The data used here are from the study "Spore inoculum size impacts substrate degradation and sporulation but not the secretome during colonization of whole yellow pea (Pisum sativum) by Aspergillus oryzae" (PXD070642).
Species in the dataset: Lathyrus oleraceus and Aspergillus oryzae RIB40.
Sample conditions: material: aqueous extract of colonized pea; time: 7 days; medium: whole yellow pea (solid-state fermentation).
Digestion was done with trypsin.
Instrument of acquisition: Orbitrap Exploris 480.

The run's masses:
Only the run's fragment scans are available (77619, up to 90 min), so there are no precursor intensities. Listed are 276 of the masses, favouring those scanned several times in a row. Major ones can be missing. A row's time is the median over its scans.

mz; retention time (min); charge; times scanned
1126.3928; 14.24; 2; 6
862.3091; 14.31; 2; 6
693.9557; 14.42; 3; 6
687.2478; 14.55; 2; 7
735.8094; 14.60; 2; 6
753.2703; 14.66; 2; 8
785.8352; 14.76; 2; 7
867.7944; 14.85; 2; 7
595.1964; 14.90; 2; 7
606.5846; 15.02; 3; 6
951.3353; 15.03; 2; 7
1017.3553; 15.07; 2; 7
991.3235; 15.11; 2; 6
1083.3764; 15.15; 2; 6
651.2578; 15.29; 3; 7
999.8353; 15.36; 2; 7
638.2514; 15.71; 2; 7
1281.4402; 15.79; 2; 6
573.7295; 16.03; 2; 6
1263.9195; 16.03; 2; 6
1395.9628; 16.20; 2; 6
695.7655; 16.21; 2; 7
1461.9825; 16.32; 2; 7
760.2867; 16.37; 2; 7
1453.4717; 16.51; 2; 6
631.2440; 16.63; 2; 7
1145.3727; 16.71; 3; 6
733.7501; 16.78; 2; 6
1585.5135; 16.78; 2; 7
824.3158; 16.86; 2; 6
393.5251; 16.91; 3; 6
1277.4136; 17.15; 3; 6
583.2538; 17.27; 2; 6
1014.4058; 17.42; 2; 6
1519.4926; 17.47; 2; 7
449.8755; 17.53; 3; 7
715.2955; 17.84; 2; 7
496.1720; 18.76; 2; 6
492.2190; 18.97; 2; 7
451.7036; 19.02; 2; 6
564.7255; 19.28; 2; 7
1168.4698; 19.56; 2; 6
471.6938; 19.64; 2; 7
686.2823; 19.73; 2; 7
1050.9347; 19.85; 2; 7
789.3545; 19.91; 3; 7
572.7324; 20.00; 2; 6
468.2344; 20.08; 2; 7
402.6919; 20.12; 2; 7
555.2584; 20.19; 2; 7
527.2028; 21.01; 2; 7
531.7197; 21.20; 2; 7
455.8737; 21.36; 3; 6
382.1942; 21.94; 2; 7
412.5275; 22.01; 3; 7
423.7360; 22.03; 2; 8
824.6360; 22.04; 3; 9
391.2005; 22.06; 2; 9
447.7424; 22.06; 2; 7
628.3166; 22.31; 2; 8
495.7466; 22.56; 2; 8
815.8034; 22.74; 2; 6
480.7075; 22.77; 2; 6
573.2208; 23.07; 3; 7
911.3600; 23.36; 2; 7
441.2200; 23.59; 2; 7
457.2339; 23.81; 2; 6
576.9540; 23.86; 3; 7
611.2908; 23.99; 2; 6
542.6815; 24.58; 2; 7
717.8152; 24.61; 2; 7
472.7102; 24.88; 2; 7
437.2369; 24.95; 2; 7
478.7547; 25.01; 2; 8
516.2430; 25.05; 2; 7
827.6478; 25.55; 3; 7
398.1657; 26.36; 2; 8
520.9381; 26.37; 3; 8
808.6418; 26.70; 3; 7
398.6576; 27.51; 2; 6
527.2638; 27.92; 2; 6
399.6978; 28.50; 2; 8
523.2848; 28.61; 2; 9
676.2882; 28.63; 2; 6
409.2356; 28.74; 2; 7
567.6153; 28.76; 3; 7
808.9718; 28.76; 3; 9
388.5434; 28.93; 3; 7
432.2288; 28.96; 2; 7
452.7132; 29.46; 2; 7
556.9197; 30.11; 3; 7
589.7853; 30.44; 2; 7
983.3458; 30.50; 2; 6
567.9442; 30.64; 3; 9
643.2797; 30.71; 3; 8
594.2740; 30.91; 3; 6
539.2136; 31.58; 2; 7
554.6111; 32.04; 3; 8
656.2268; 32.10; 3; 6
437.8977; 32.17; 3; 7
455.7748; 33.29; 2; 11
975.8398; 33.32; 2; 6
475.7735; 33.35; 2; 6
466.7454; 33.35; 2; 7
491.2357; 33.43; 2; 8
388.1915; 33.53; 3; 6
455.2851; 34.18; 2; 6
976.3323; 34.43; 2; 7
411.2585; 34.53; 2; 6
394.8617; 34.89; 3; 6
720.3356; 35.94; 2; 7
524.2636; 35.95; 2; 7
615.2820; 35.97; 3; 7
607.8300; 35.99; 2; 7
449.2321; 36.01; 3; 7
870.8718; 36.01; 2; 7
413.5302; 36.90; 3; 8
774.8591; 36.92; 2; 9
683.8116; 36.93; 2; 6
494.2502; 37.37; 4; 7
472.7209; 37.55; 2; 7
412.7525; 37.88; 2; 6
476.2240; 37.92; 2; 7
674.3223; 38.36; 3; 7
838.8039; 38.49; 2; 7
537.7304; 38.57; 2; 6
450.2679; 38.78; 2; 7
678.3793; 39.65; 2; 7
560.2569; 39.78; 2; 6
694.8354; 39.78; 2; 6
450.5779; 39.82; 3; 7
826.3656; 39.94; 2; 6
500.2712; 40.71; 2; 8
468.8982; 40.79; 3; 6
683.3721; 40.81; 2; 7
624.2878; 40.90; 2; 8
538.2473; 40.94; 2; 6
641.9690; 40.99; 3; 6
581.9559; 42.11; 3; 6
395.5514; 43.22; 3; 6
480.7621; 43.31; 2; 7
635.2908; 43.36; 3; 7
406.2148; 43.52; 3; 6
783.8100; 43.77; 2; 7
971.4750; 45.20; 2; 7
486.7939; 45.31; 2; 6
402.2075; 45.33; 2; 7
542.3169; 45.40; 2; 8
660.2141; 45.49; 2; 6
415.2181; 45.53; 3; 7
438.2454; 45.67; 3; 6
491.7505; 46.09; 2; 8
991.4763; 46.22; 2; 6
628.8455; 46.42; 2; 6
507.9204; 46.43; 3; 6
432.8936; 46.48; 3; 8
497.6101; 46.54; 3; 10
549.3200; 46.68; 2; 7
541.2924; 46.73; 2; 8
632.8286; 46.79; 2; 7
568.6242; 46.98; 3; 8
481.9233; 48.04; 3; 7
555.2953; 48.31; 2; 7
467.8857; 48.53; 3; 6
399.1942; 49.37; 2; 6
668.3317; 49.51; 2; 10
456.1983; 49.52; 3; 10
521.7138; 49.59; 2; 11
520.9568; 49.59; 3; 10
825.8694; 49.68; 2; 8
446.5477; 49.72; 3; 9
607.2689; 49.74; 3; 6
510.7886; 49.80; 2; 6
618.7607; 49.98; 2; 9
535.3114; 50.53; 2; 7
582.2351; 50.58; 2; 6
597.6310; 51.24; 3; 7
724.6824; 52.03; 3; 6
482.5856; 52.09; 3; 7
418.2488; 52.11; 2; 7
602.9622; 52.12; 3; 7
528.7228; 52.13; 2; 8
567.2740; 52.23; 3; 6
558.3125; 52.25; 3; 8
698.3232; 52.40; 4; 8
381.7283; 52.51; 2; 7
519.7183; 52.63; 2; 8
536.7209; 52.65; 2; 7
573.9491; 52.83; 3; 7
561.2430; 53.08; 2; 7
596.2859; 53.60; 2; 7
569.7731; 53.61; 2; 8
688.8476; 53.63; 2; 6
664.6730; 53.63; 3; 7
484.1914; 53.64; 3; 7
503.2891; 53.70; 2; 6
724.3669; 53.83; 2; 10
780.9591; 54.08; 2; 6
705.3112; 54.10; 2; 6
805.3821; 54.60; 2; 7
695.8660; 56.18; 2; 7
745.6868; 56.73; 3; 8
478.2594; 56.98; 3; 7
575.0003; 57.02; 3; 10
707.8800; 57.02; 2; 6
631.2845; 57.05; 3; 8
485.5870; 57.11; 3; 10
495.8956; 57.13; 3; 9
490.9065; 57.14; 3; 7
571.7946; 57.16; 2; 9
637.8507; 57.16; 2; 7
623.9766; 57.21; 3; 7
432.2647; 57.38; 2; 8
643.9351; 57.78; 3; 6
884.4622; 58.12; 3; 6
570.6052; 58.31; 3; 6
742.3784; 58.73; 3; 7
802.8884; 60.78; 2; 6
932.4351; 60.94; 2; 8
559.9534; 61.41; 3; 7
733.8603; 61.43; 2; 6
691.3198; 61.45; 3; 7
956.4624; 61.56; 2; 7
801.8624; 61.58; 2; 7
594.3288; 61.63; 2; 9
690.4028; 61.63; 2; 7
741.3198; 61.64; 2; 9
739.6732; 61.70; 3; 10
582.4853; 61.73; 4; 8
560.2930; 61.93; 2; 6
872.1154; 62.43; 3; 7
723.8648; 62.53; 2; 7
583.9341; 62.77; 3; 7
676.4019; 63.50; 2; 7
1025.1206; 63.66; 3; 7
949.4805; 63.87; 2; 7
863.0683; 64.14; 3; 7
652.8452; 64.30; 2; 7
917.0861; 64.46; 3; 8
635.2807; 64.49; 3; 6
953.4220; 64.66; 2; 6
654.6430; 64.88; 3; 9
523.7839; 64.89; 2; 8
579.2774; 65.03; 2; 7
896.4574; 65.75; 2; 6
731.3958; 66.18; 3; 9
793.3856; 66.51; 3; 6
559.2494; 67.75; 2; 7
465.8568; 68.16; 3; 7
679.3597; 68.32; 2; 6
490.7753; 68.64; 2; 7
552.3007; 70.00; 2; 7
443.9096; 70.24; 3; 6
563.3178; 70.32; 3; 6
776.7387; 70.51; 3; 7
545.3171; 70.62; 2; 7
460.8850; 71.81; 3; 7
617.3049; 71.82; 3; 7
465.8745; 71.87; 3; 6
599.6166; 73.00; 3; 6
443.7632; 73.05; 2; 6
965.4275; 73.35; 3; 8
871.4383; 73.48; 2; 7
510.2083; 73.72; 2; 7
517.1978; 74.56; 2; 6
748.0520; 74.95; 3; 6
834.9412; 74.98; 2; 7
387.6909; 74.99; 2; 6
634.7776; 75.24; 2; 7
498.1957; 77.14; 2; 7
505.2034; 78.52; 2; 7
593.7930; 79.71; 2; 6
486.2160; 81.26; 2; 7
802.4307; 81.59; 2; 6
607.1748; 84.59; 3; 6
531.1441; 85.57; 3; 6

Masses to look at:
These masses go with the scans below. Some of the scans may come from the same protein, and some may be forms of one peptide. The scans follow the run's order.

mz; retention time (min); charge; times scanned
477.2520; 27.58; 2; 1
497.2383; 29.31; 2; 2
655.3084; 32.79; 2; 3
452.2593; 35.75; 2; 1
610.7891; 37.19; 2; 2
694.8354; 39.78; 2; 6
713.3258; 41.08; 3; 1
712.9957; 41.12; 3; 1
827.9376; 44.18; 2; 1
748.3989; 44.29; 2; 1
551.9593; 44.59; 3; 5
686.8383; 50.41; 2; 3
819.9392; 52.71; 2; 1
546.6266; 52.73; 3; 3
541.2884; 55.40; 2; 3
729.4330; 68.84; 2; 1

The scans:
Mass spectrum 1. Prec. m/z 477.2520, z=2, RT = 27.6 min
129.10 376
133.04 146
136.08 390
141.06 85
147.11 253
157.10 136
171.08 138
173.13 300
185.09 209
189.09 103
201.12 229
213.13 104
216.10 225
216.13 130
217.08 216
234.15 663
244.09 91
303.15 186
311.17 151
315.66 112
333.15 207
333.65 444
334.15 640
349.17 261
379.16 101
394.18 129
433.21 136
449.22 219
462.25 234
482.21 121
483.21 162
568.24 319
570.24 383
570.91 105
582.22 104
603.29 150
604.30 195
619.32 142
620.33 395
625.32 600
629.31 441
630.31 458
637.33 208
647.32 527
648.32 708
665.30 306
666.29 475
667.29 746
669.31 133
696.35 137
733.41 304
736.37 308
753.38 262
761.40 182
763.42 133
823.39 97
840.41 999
Fragment matches: {"147.11": "y1", "234.15": "y2", "349.17": "y3", "462.25": "y4", "625.32": "y5", "753.38": "y6", "840.41": "y7", "201.12": "b2", "129.10": "y1-H2O", "216.13": "y2-H2O", "823.39": "y7-NH3", "311.17": "b3-H2O", "173.13": "a2", "379.16": "internal-SQY", "136.08": "imm. Y"}
Putative peptide: ISQYLDSK
Confidence: 0.99

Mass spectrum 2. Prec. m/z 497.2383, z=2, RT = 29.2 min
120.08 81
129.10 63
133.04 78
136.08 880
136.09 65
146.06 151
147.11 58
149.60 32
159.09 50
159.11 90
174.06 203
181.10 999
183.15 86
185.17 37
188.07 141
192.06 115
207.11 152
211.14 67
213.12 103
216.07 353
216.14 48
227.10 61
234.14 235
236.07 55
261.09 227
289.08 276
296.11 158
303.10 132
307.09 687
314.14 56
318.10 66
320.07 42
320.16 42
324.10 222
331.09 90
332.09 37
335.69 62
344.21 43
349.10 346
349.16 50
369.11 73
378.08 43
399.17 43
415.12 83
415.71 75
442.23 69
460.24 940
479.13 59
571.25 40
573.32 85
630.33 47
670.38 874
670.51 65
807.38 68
Fragment matches: {"147.11": "y1", "234.14": "y2", "460.24": "y4", "573.32": "y5", "670.38": "y6", "335.69": "y6++", "415.71": "y7++", "324.10": "b2", "129.10": "y1-H2O", "216.14": "y2-H2O", "442.23": "y4-H2O", "296.11": "a2", "314.14": "internal-PES", "133.04": "imm. C(cam)", "136.08": "imm. Y"}
Putative peptide: YC[+57.0215]PLPESK
Confidence: 0.99

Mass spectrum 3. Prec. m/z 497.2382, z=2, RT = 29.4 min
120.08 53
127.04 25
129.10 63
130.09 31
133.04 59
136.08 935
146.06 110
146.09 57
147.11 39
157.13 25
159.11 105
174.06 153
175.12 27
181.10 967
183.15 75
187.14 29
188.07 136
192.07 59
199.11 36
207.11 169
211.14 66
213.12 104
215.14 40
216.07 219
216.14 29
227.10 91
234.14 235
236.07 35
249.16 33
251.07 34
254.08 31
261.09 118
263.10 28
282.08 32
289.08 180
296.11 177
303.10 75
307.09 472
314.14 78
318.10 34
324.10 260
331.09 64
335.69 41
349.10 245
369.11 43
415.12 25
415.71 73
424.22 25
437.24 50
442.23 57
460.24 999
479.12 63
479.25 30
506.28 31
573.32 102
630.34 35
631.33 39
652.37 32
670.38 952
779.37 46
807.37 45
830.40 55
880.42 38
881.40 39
The same precursor as scan 2 and at about the same time. The peaks in common include that scan's b2, y1, y2, y4, y5, y6, y6++ and y7++.
Fragment matches: {"147.11": "y1", "234.14": "y2", "460.24": "y4", "573.32": "y5", "670.38": "y6", "335.69": "y6++", "830.40": "y7", "415.71": "y7++", "324.10": "b2", "129.10": "y1-H2O", "130.09": "y1-NH3", "216.14": "y2-H2O", "442.23": "y4-H2O", "652.37": "y6-H2O", "296.11": "a2", "183.15": "internal-PL-CO", "199.11": "internal-PE-CO", "211.14": "internal-PL", "227.10": "internal-PE", "314.14": "internal-PES", "437.24": "internal-PLPE", "133.04": "imm. C(cam)", "136.08": "imm. Y"}
Putative peptide: YC[+57.0215]PLPESK
Confidence: 0.99

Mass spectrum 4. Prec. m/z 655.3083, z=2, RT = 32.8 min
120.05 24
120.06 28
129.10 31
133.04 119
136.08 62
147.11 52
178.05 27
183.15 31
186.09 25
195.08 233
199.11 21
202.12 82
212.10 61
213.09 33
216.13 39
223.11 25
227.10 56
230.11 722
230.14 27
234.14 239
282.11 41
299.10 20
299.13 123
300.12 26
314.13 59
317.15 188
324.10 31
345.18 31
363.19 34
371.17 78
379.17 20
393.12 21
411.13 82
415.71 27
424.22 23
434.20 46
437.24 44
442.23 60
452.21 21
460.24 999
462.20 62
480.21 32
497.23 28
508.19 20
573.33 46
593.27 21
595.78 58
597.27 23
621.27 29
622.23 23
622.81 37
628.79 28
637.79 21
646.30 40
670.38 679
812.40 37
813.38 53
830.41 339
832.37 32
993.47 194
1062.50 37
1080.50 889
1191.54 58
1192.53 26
Relative to scan 2, this peptide measures about 316.14 Da heavier. Shared peaks include that scan's y1, y2, y4, y5, y6 and y7++.
Fragment matches: {"147.11": "y1", "234.14": "y2", "363.19": "y3", "460.24": "y4", "573.33": "y5", "670.38": "y6", "830.41": "y7", "415.71": "y7++", "993.47": "y8", "1080.50": "y9", "230.11": "b2", "317.15": "b3", "480.21": "b4", "129.10": "y1-H2O", "216.13": "y2-H2O", "345.18": "y3-H2O", "442.23": "y4-H2O", "812.40": "y7-H2O", "813.38": "y7-NH3", "1062.50": "y9-H2O", "1191.54": "y10-NH3", "595.78": "y10-H2O++", "212.10": "b2-H2O", "213.09": "b2-NH3", "299.13": "b3-H2O", "300.12": "b3-NH3", "462.20": "b4-H2O", "622.23": "b5-H2O", "832.37": "b7-H2O", "202.12": "a2", "452.21": "a4", "646.30": "p-H2O++", "199.11": "internal-PE-CO", "227.10": "internal-PE", "314.13": "internal-PES", "324.10": "internal-YC[+57.0215]", "371.17": "internal-C[+57.0215]PL", "393.12": "internal-SYC[+57.0215]-H2O", "411.13": "internal-SYC[+57.0215]", "437.24": "internal-PLPE", "508.19": "internal-SYC[+57.0215]P", "133.04": "imm. C(cam)", "136.08": "imm. Y"}
Putative peptide: TQSYC[+57.0215]PLPESK
Confidence: 0.99

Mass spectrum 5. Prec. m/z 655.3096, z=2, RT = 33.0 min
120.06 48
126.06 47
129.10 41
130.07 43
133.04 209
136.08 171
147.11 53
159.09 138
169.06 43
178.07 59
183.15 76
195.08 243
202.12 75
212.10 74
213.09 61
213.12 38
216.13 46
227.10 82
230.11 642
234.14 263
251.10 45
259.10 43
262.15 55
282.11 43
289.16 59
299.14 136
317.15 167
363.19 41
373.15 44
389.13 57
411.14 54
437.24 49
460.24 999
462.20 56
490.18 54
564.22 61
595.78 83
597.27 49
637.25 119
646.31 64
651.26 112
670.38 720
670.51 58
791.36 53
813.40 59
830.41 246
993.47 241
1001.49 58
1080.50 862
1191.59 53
Same precursor as scan 4 and at about the same time. The peaks in common include scan 4's y1, y2, y3, y4, y6, y7, y8 and y9.
Fragment matches: {"147.11": "y1", "234.14": "y2", "363.19": "y3", "460.24": "y4", "670.38": "y6", "830.41": "y7", "993.47": "y8", "1080.50": "y9", "230.11": "b2", "317.15": "b3", "129.10": "y1-H2O", "216.13": "y2-H2O", "595.78": "y10-H2O++", "212.10": "b2-H2O", "213.09": "b2-NH3", "299.14": "b3-H2O", "462.20": "b4-H2O", "202.12": "a2", "646.31": "p-H2O++", "227.10": "internal-PE", "251.10": "internal-SY", "411.14": "internal-SYC[+57.0215]", "437.24": "internal-PLPE", "133.04": "imm. C(cam)", "136.08": "imm. Y"}
Putative peptide: TQSYC[+57.0215]PLPESK
Confidence: 0.99

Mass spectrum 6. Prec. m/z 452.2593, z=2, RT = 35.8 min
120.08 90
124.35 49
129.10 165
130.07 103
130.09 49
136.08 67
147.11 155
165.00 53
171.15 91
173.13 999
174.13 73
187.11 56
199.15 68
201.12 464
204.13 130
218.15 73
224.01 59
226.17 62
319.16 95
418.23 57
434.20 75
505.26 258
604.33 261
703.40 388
Fragment matches: {"147.11": "y1", "204.13": "y2", "319.16": "y3", "418.23": "y4", "505.26": "y5", "604.33": "y6", "703.40": "y7", "201.12": "b2", "129.10": "y1-H2O", "130.09": "y1-NH3", "187.11": "y2-NH3", "173.13": "a2", "174.13": "a2 M+1"}
Putative peptide: SIVVSVDGK
Confidence: 0.99

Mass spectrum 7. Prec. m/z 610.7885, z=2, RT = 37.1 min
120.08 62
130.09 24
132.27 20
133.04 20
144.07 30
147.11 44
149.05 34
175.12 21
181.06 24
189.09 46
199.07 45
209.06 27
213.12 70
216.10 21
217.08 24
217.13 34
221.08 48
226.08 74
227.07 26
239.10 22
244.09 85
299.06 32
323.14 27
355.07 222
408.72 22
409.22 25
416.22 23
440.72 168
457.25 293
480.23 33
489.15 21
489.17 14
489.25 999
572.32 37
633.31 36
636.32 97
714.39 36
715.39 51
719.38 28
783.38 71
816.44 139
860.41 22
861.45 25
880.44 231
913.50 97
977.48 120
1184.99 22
Fragment matches: {"175.12": "y1", "636.32": "y6", "783.38": "y7", "880.44": "y8", "440.72": "y8++", "977.48": "y9", "489.25": "y9++", "244.09": "b2", "416.22": "y4-CH4SO", "572.32": "y6-CH4SO", "719.38": "y7-CH4SO", "816.44": "y8-CH4SO", "408.72": "y8-CH4SO++", "457.25": "y9-CH4SO++", "226.08": "b2-H2O", "227.07": "b2-NH3", "323.14": "b3-H2O", "216.10": "a2", "120.08": "imm. F"}
Putative peptide: ENPPFGVM[+15.9949]SAR
Confidence: 0.99

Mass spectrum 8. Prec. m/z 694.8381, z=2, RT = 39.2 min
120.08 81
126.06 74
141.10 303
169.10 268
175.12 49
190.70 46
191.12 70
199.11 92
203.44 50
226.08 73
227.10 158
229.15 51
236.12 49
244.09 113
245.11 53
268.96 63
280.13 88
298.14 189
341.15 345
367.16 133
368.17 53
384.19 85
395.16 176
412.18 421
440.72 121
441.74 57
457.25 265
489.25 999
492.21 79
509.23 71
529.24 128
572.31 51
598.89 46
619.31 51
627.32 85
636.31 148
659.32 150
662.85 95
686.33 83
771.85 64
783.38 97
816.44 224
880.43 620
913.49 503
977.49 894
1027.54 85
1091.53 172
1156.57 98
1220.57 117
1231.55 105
Compared with scan 7, this peptide measures about 168.10 Da heavier. Recurring here: that scan's y1, y6, y7, y8, y8++, y9 and y9++. Moved by the same mass: that scan's b2 to 412.18 (b4 here).
Fragment matches: {"175.12": "y1", "636.31": "y6", "783.38": "y7", "880.43": "y8", "440.72": "y8++", "977.49": "y9", "489.25": "y9++", "1091.53": "y10", "1220.57": "y11", "659.32": "y12++", "169.10": "b2", "298.14": "b3", "412.18": "b4", "509.23": "b5", "572.31": "y6-CH4SO", "816.44": "y8-CH4SO", "913.49": "y9-CH4SO", "457.25": "y9-CH4SO++", "1156.57": "y11-CH4SO", "627.32": "y12-CH4SO++", "280.13": "b3-H2O", "395.16": "b4-NH3", "492.21": "b5-NH3", "141.10": "a2", "384.19": "a4", "686.33": "p-NH3++", "199.11": "internal-PE-CO", "226.08": "internal-EN-H2O", "227.10": "internal-PE", "244.09": "internal-EN", "341.15": "internal-PEN", "120.08": "imm. F"}
Putative peptide: APENPPFGVM[+15.9949]SAR
Confidence: 0.99

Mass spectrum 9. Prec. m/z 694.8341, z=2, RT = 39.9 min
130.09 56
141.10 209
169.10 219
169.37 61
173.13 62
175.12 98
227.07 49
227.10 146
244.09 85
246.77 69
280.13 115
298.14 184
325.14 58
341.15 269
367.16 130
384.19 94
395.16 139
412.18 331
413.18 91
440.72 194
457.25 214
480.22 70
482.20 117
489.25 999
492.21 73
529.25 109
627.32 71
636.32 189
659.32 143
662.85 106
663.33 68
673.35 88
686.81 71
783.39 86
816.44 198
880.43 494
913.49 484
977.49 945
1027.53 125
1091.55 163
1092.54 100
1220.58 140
Same precursor as scan 8. Recurring here: that scan's y7, y8, y8++, y9, y9++, y10, y11 and y12++.
Fragment matches: {"175.12": "y1", "480.22": "y4", "636.32": "y6", "783.39": "y7", "880.43": "y8", "440.72": "y8++", "977.49": "y9", "489.25": "y9++", "1091.55": "y10", "1220.58": "y11", "659.32": "y12++", "169.10": "b2", "298.14": "b3", "412.18": "b4", "816.44": "y8-CH4SO", "913.49": "y9-CH4SO", "457.25": "y9-CH4SO++", "1027.53": "y10-CH4SO", "627.32": "y12-CH4SO++", "280.13": "b3-H2O", "395.16": "b4-NH3", "492.21": "b5-NH3", "141.10": "a2", "384.19": "a4", "227.10": "internal-PE", "244.09": "internal-EN", "341.15": "internal-PEN"}
Putative peptide: APENPPFGVM[+15.9949]SAR
Confidence: 0.99

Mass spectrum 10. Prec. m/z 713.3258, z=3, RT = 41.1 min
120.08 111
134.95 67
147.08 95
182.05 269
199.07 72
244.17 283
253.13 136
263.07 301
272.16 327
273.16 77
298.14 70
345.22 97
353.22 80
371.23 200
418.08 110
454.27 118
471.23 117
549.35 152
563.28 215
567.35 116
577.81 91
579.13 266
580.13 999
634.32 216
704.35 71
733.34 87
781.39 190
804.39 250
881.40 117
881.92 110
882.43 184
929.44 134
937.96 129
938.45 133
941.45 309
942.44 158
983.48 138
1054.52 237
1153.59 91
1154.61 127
Fragment matches: {"563.28": "y5", "634.32": "y6", "781.39": "y7", "882.43": "y8", "983.48": "y9", "881.40": "y16++", "937.96": "y17++", "263.07": "b2", "929.44": "y17-NH3++", "199.07": "b2-CH4SO", "120.08": "imm. F"}
Putative peptide: DM[+15.9949]LNNIGHNETTFASTAER at M+1
Confidence: 0.90

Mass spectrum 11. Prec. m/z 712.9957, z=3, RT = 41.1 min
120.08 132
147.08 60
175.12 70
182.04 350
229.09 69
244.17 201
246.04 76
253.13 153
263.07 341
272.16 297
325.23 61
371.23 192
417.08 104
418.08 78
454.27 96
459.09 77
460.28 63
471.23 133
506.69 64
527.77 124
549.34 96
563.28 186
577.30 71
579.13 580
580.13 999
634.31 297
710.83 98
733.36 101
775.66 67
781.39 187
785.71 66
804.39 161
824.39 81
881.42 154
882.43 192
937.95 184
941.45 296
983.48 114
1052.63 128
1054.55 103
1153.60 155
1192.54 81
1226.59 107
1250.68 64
Fragment matches: {"175.12": "y1", "563.28": "y5", "634.31": "y6", "781.39": "y7", "882.43": "y8", "983.48": "y9", "1226.59": "y11", "710.83": "y13++", "824.39": "y15++", "881.42": "y16++", "937.95": "y17++", "263.07": "b2", "120.08": "imm. F"}
Putative peptide: DM[+15.9949]LNNIGHNETTFASTAER
Confidence: 0.90

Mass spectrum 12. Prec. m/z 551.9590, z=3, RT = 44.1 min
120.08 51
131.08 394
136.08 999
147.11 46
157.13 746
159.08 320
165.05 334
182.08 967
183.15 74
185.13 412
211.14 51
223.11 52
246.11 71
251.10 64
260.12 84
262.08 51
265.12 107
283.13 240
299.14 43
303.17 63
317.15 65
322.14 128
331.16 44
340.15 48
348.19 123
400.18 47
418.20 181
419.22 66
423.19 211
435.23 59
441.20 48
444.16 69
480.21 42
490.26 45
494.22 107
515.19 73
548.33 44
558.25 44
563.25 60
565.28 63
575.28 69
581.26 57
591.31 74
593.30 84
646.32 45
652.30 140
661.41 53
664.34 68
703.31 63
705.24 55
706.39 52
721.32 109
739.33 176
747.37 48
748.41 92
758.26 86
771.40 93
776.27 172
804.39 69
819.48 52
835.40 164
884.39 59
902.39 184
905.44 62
Fragment matches: {"147.11": "y1", "419.22": "y4", "490.26": "y5", "591.31": "y6", "835.40": "y8", "418.20": "y8++", "748.41": "y14++", "159.08": "b2", "246.11": "b3", "593.30": "b6", "706.39": "b7", "819.48": "b8", "721.32": "y7-NH3", "771.40": "y8-CH4SO", "131.08": "a2", "260.12": "internal-TAS", "317.15": "internal-TASG"}
Putative peptide: SASPIHLLPM[+15.9949]TASGQK
Confidence: 0.99

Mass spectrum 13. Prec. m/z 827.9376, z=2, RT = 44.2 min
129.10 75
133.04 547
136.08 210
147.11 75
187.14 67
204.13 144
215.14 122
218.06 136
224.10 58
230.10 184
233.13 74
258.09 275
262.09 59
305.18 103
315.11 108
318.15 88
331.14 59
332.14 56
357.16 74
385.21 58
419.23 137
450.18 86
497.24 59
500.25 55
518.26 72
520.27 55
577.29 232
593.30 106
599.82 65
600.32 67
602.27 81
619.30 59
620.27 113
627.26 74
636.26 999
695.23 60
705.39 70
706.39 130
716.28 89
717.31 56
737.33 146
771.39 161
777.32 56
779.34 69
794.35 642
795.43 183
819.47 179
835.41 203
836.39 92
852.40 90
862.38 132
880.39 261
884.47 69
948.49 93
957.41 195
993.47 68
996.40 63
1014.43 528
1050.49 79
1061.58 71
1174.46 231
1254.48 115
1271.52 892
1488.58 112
Fragment matches: {"147.11": "y1", "419.23": "y4", "835.41": "y8", "948.49": "y9", "1061.58": "y10", "599.82": "y11++", "593.30": "b6", "706.39": "b7", "819.47": "b8", "129.10": "y1-H2O", "600.32": "y11++ M+1"}
Putative peptide: SASPIHLLPM[+15.9949]TASGQK at M+1
Confidence: 0.80

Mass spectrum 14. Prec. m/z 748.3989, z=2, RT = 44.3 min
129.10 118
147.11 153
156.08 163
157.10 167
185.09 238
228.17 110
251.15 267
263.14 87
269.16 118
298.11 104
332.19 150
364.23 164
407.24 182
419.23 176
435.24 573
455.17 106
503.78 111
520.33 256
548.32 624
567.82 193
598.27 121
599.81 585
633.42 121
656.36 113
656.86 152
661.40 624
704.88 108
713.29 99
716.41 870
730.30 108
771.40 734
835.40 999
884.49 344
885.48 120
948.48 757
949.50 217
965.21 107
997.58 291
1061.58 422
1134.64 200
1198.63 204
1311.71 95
Relative to scan 12, the neutral mass is about 158.07 Da lighter. Recurring here: that scan's y1, y4 and y8. Shifted by that mass: scan 12's b6 to 435.24 (b4 here), b7 to 548.32 (b5 here), b8 to 661.40 (b6 here), y5 to 332.19 (y3 here).
Fragment matches: {"147.11": "y1", "332.19": "y3", "419.23": "y4", "835.40": "y8", "948.48": "y9", "1061.58": "y10", "1198.63": "y11", "599.81": "y11++", "1311.71": "y12", "656.36": "y12++", "704.88": "y13++", "185.09": "b2", "435.24": "b4", "548.32": "b5", "661.40": "b6", "503.78": "b9++", "129.10": "y1-H2O", "771.40": "y8-CH4SO", "567.82": "y11-CH4SO++", "157.10": "a2", "407.24": "a4", "520.33": "a5", "716.41": "p-CH4SO++", "251.15": "internal-IH", "364.23": "internal-IHL"}
Putative peptide: SPIHLLPM[+15.9949]TASGQK
Confidence: 0.98

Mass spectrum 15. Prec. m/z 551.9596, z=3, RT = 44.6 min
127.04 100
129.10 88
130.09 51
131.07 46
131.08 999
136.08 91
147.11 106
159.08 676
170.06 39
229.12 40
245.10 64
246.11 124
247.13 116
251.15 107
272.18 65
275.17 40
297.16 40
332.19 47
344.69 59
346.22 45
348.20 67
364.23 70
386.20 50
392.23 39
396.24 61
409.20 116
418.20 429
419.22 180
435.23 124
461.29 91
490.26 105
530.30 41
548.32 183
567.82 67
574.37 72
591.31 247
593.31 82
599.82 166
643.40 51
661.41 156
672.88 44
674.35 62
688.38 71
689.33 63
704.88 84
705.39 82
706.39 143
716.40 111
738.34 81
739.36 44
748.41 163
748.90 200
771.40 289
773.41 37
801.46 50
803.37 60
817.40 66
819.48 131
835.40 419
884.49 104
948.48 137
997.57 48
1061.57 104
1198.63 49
The same precursor as scan 12 and at about the same time. The peaks in common include scan 12's b8, y1, y4, y5, y6, y8, y8++ and y14++.
Fragment matches: {"147.11": "y1", "275.17": "y2", "332.19": "y3", "419.22": "y4", "490.26": "y5", "591.31": "y6", "738.34": "y7", "835.40": "y8", "418.20": "y8++", "948.48": "y9", "1061.57": "y10", "1198.63": "y11", "599.82": "y11++", "704.88": "y13++", "748.41": "y14++", "159.08": "b2", "246.11": "b3", "593.31": "b6", "297.16": "b6++", "706.39": "b7", "819.48": "b8", "129.10": "y1-H2O", "130.09": "y1-NH3", "674.35": "y7-CH4SO", "771.40": "y8-CH4SO", "817.40": "y8-H2O", "386.20": "y8-CH4SO++", "409.20": "y8-H2O++", "884.49": "y9-CH4SO", "997.57": "y10-CH4SO", "567.82": "y11-CH4SO++", "672.88": "y13-CH4SO++", "716.40": "y14-CH4SO++", "688.38": "b7-H2O", "344.69": "b7-H2O++", "801.46": "b8-H2O", "131.08": "a2", "245.10": "internal-PM[+15.9949]", "251.15": "internal-IH", "348.20": "internal-PIH", "364.23": "internal-IHL", "435.23": "internal-SPIH", "461.29": "internal-PIHL", "574.37": "internal-PIHLL", "748.90": "y14++ M+1"}
Putative peptide: SASPIHLLPM[+15.9949]TASGQK
Confidence: 0.99

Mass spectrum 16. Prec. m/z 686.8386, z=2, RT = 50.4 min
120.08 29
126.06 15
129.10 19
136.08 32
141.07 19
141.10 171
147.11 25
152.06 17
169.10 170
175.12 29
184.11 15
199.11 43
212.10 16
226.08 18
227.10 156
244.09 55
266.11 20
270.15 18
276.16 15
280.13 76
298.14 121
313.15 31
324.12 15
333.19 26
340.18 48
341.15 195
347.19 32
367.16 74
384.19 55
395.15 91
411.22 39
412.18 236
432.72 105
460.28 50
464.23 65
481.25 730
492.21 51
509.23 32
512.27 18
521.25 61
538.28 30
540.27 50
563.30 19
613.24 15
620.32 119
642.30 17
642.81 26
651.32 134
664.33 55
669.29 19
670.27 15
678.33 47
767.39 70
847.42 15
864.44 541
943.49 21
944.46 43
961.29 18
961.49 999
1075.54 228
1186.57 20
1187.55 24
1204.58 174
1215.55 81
Relative to scan 9, the neutral mass is about 15.99 Da lighter. Shared peaks include that scan's b2, b3, b4 and y1. Moved by the same mass, divided by the ion's charge: that scan's y4 to 464.23, y6 to 620.32, y7 to 767.39, y8 to 864.44, y8++ to 432.72.
Fragment matches: {"175.12": "y1", "333.19": "y3", "464.23": "y4", "563.30": "y5", "620.32": "y6", "767.39": "y7", "864.44": "y8", "432.72": "y8++", "961.49": "y9", "481.25": "y9++", "1075.54": "y10", "538.28": "y10++", "1204.58": "y11", "651.32": "y12++", "169.10": "b2", "298.14": "b3", "412.18": "b4", "509.23": "b5", "847.42": "y8-NH3", "943.49": "y9-H2O", "944.46": "y9-NH3", "1186.57": "y11-H2O", "1187.55": "y11-NH3", "642.81": "y12-NH3++", "280.13": "b3-H2O", "395.15": "b4-NH3", "492.21": "b5-NH3", "141.10": "a2", "270.15": "a3", "384.19": "a4", "678.33": "p-NH3++", "184.11": "internal-NP-CO", "199.11": "internal-PE-CO", "212.10": "internal-NP", "226.08": "internal-EN-H2O", "227.10": "internal-PE", "244.09": "internal-EN", "341.15": "internal-PEN", "120.08": "imm. F"}
Putative peptide: APENPPFGVMSAR
Confidence: 0.99

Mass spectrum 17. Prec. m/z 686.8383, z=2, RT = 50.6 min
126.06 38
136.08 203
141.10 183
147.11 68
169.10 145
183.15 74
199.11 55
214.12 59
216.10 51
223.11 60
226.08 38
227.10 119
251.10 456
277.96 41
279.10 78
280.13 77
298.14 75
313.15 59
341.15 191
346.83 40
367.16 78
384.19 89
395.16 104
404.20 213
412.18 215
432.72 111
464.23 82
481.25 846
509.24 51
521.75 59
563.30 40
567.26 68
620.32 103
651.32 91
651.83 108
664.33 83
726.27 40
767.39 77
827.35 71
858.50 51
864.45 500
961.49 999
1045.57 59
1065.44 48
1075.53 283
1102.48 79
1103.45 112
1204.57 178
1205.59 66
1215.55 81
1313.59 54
The same precursor as scan 16 and at about the same time. The peaks in common include that scan's y7, y8, y8++, y9, y9++, y10, y11 and y12++.
Fragment matches: {"464.23": "y4", "563.30": "y5", "620.32": "y6", "767.39": "y7", "864.45": "y8", "432.72": "y8++", "961.49": "y9", "481.25": "y9++", "1075.53": "y10", "1204.57": "y11", "651.32": "y12++", "169.10": "b2", "298.14": "b3", "412.18": "b4", "509.24": "b5", "280.13": "b3-H2O", "395.16": "b4-NH3", "141.10": "a2", "384.19": "a4", "199.11": "internal-PE-CO", "227.10": "internal-PE", "341.15": "internal-PEN", "651.83": "y12++ M+1"}
Putative peptide: APENPPFGVMSAR
Confidence: 0.99

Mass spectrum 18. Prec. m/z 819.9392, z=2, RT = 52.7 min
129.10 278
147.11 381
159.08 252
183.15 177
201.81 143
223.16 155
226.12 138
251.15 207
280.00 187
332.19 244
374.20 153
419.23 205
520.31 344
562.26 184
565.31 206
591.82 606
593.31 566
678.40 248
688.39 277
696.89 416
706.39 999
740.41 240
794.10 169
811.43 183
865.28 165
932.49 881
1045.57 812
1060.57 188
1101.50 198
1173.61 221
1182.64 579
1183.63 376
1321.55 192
Fragment matches: {"147.11": "y1", "332.19": "y3", "419.23": "y4", "932.49": "y9", "1045.57": "y10", "1182.64": "y11", "591.82": "y11++", "696.89": "y13++", "740.41": "y14++", "159.08": "b2", "593.31": "b6", "706.39": "b7", "129.10": "y1-H2O", "688.39": "b7-H2O", "565.31": "a6", "678.40": "a7", "223.16": "internal-IH-CO", "251.15": "internal-IH"}
Putative peptide: SASPIHLLPMTASGQK at M+1
Confidence: 0.98

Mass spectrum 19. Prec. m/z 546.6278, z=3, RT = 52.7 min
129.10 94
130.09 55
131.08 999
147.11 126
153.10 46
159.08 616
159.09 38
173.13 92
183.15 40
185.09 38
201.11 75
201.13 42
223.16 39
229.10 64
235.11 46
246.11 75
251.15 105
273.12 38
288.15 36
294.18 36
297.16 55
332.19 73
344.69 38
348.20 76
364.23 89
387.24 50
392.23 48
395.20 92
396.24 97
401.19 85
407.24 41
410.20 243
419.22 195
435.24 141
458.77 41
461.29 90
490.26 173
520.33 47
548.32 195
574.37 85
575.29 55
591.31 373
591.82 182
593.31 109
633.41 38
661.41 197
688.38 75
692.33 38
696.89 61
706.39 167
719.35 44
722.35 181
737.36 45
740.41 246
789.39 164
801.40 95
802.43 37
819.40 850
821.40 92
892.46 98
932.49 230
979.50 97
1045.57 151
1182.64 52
Compared with scan 12, this peptide measures about 15.99 Da lighter. Recurring here: that scan's b2, b3, b6, b7, y1, y4, y5 and y6. Shifted by that mass, divided by the ion's charge: scan 12's y8 to 819.40, y8++ to 410.20, y14++ to 740.41.
Fragment matches: {"147.11": "y1", "332.19": "y3", "419.22": "y4", "490.26": "y5", "591.31": "y6", "722.35": "y7", "819.40": "y8", "410.20": "y8++", "932.49": "y9", "1045.57": "y10", "1182.64": "y11", "591.82": "y11++", "696.89": "y13++", "740.41": "y14++", "159.08": "b2", "246.11": "b3", "593.31": "b6", "297.16": "b6++", "706.39": "b7", "458.77": "b9++", "129.10": "y1-H2O", "130.09": "y1-NH3", "801.40": "y8-H2O", "401.19": "y8-H2O++", "575.29": "b6-H2O", "288.15": "b6-H2O++", "688.38": "b7-H2O", "344.69": "b7-H2O++", "131.08": "a2", "185.09": "internal-SP", "201.11": "internal-PM-CO", "223.16": "internal-IH-CO", "229.10": "internal-PM", "251.15": "internal-IH", "273.12": "internal-SGQ", "348.20": "internal-PIH", "364.23": "internal-IHL", "435.24": "internal-SPIH", "461.29": "internal-PIHL", "574.37": "internal-PIHLL"}
Putative peptide: SASPIHLLPMTASGQK
Confidence: 0.99

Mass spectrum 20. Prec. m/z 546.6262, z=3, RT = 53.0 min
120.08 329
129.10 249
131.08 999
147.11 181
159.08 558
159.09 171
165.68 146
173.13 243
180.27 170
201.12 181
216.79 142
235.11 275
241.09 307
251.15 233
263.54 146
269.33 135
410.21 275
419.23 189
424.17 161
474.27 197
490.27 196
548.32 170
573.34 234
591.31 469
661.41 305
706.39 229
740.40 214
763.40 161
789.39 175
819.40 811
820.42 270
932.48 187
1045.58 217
The same precursor as scan 19 and at about the same time. The peaks in common include that scan's y4, y5, y6, y8, y8++, y9, y10 and y14++.
Fragment matches: {"147.11": "y1", "419.23": "y4", "490.27": "y5", "591.31": "y6", "819.40": "y8", "410.21": "y8++", "932.48": "y9", "1045.58": "y10", "740.40": "y14++", "159.08": "b2", "706.39": "b7", "129.10": "y1-H2O", "131.08": "a2", "251.15": "internal-IH"}
Putative peptide: SASPIHLLPMTASGQK
Confidence: 0.99

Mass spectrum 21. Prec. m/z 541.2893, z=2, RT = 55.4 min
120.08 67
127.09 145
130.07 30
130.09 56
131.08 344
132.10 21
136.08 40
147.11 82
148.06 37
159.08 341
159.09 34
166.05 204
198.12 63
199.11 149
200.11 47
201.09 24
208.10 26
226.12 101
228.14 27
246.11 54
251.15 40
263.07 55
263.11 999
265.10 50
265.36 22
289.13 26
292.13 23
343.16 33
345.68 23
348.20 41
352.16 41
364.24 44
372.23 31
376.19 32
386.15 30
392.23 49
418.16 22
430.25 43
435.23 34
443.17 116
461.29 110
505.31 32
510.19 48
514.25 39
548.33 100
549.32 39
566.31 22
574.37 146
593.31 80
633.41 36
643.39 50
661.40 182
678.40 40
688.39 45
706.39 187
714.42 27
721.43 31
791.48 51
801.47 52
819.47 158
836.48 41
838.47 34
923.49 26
Against scan 12, the neutral mass is about 572.29 Da lighter. Recurring here: that scan's b2, b3, b6, b7 and b8. Moved by the same mass: that scan's y8 to 263.11 (y2 here).
Fragment matches: {"166.05": "y1", "263.11": "y2", "376.19": "y3", "836.48": "y7", "923.49": "y8", "159.08": "b2", "246.11": "b3", "343.16": "b4", "593.31": "b6", "706.39": "b7", "819.47": "b8", "199.11": "y2-CH4SO", "688.39": "b7-H2O", "801.47": "b8-H2O", "131.08": "a2", "678.40": "a7", "791.48": "a8", "251.15": "internal-IH", "348.20": "internal-PIH", "364.24": "internal-IHL", "435.23": "internal-SPIH", "461.29": "internal-PIHL", "574.37": "internal-PIHLL"}
Putative peptide: SASPIHLLPM[+15.9949]
Confidence: 0.98

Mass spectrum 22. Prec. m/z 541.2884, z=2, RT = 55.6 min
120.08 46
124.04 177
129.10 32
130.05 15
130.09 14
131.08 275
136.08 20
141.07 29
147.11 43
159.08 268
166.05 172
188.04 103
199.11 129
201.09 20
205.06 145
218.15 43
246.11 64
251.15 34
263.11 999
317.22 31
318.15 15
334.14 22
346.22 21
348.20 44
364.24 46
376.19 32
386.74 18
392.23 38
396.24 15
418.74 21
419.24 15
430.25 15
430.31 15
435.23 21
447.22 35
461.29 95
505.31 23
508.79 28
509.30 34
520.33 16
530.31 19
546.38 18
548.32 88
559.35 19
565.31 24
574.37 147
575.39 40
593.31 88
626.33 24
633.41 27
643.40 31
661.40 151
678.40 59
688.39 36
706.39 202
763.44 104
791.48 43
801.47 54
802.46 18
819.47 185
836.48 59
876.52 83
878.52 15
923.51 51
Same precursor as scan 21 and at about the same time. Recurring here: that scan's b6, b7, b8, y1, y2, y3, y7 and y8.
Fragment matches: {"166.05": "y1", "263.11": "y2", "376.19": "y3", "626.33": "y5", "836.48": "y7", "418.74": "y7++", "923.51": "y8", "159.08": "b2", "246.11": "b3", "593.31": "b6", "706.39": "b7", "819.47": "b8", "199.11": "y2-CH4SO", "386.74": "y7-CH4SO++", "141.07": "b2-H2O", "801.47": "b8-H2O", "131.08": "a2", "565.31": "a6", "678.40": "a7", "791.48": "a8", "251.15": "internal-IH", "348.20": "internal-PIH", "364.24": "internal-IHL", "435.23": "internal-SPIH", "461.29": "internal-PIHL", "574.37": "internal-PIHLL"}
Putative peptide: SASPIHLLPM[+15.9949]
Confidence: 0.99

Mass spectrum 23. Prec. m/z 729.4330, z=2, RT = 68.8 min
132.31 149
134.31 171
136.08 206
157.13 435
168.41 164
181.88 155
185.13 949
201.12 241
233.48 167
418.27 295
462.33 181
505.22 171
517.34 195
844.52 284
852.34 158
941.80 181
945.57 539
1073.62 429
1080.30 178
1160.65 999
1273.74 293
Fragment matches: {"418.27": "y4", "517.34": "y5", "844.52": "y8", "945.57": "y9", "1073.62": "y10", "1160.65": "y11", "1273.74": "y12", "185.13": "b2", "157.13": "a2"}
Putative peptide: LALSQTDLVVSALK
Confidence: 0.99

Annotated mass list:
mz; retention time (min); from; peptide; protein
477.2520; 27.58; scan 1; ISQYLDSK; Porphobilinogen deaminase (Q2U6C6)
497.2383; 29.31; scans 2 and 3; YC[+57.0215]PLPESK; DNA, SC005 (Q2URB2)
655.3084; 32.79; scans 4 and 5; TQSYC[+57.0215]PLPESK; DNA, SC005 (Q2URB2)
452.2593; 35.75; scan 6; SIVVSVDGK; Porphobilinogen deaminase (Q2U6C6)
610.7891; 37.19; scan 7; ENPPFGVM[+15.9949]SAR; DNA, SC005 (Q2URB2)
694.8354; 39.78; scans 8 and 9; APENPPFGVM[+15.9949]SAR; DNA, SC005 (Q2URB2)
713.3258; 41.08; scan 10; DM[+15.9949]LNNIGHNETTFASTAER at M+1; Porphobilinogen deaminase (Q2U6C6)
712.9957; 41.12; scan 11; DM[+15.9949]LNNIGHNETTFASTAER; Porphobilinogen deaminase (Q2U6C6)
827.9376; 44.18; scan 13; SASPIHLLPM[+15.9949]TASGQK at M+1 (uncertain); DNA, SC005 (Q2URB2), if the peptide is right
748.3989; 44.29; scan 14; SPIHLLPM[+15.9949]TASGQK; DNA, SC005 (Q2URB2)
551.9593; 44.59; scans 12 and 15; SASPIHLLPM[+15.9949]TASGQK; DNA, SC005 (Q2URB2)
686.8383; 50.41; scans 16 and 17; APENPPFGVMSAR; DNA, SC005 (Q2URB2)
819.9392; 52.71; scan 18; SASPIHLLPMTASGQK at M+1; DNA, SC005 (Q2URB2)
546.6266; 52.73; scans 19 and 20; SASPIHLLPMTASGQK; DNA, SC005 (Q2URB2)
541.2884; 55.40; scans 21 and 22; SASPIHLLPM[+15.9949]; DNA, SC005 (Q2URB2)
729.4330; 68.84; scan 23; LALSQTDLVVSALK; Porphobilinogen deaminase (Q2U6C6)

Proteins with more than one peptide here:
- Scans 1, 6, 10, 11 and 23: 4 peptides of Porphobilinogen deaminase (AO090120000294, Q2U6C6). These scans cover residues 29-42, 202-209, 235-253 and 287-295 of its 342 residues.
- Scans 2, 3, 4, 5, 7, 8, 9, 12, 14, 15, 16, 17, 18, 19, 20, 21 and 22: 7 peptides of DNA, SC005 (AO090005000897, Q2URB2). These scans cover residues 21-49 and 56-66 of its 190 residues. Scan 13 may belong here too.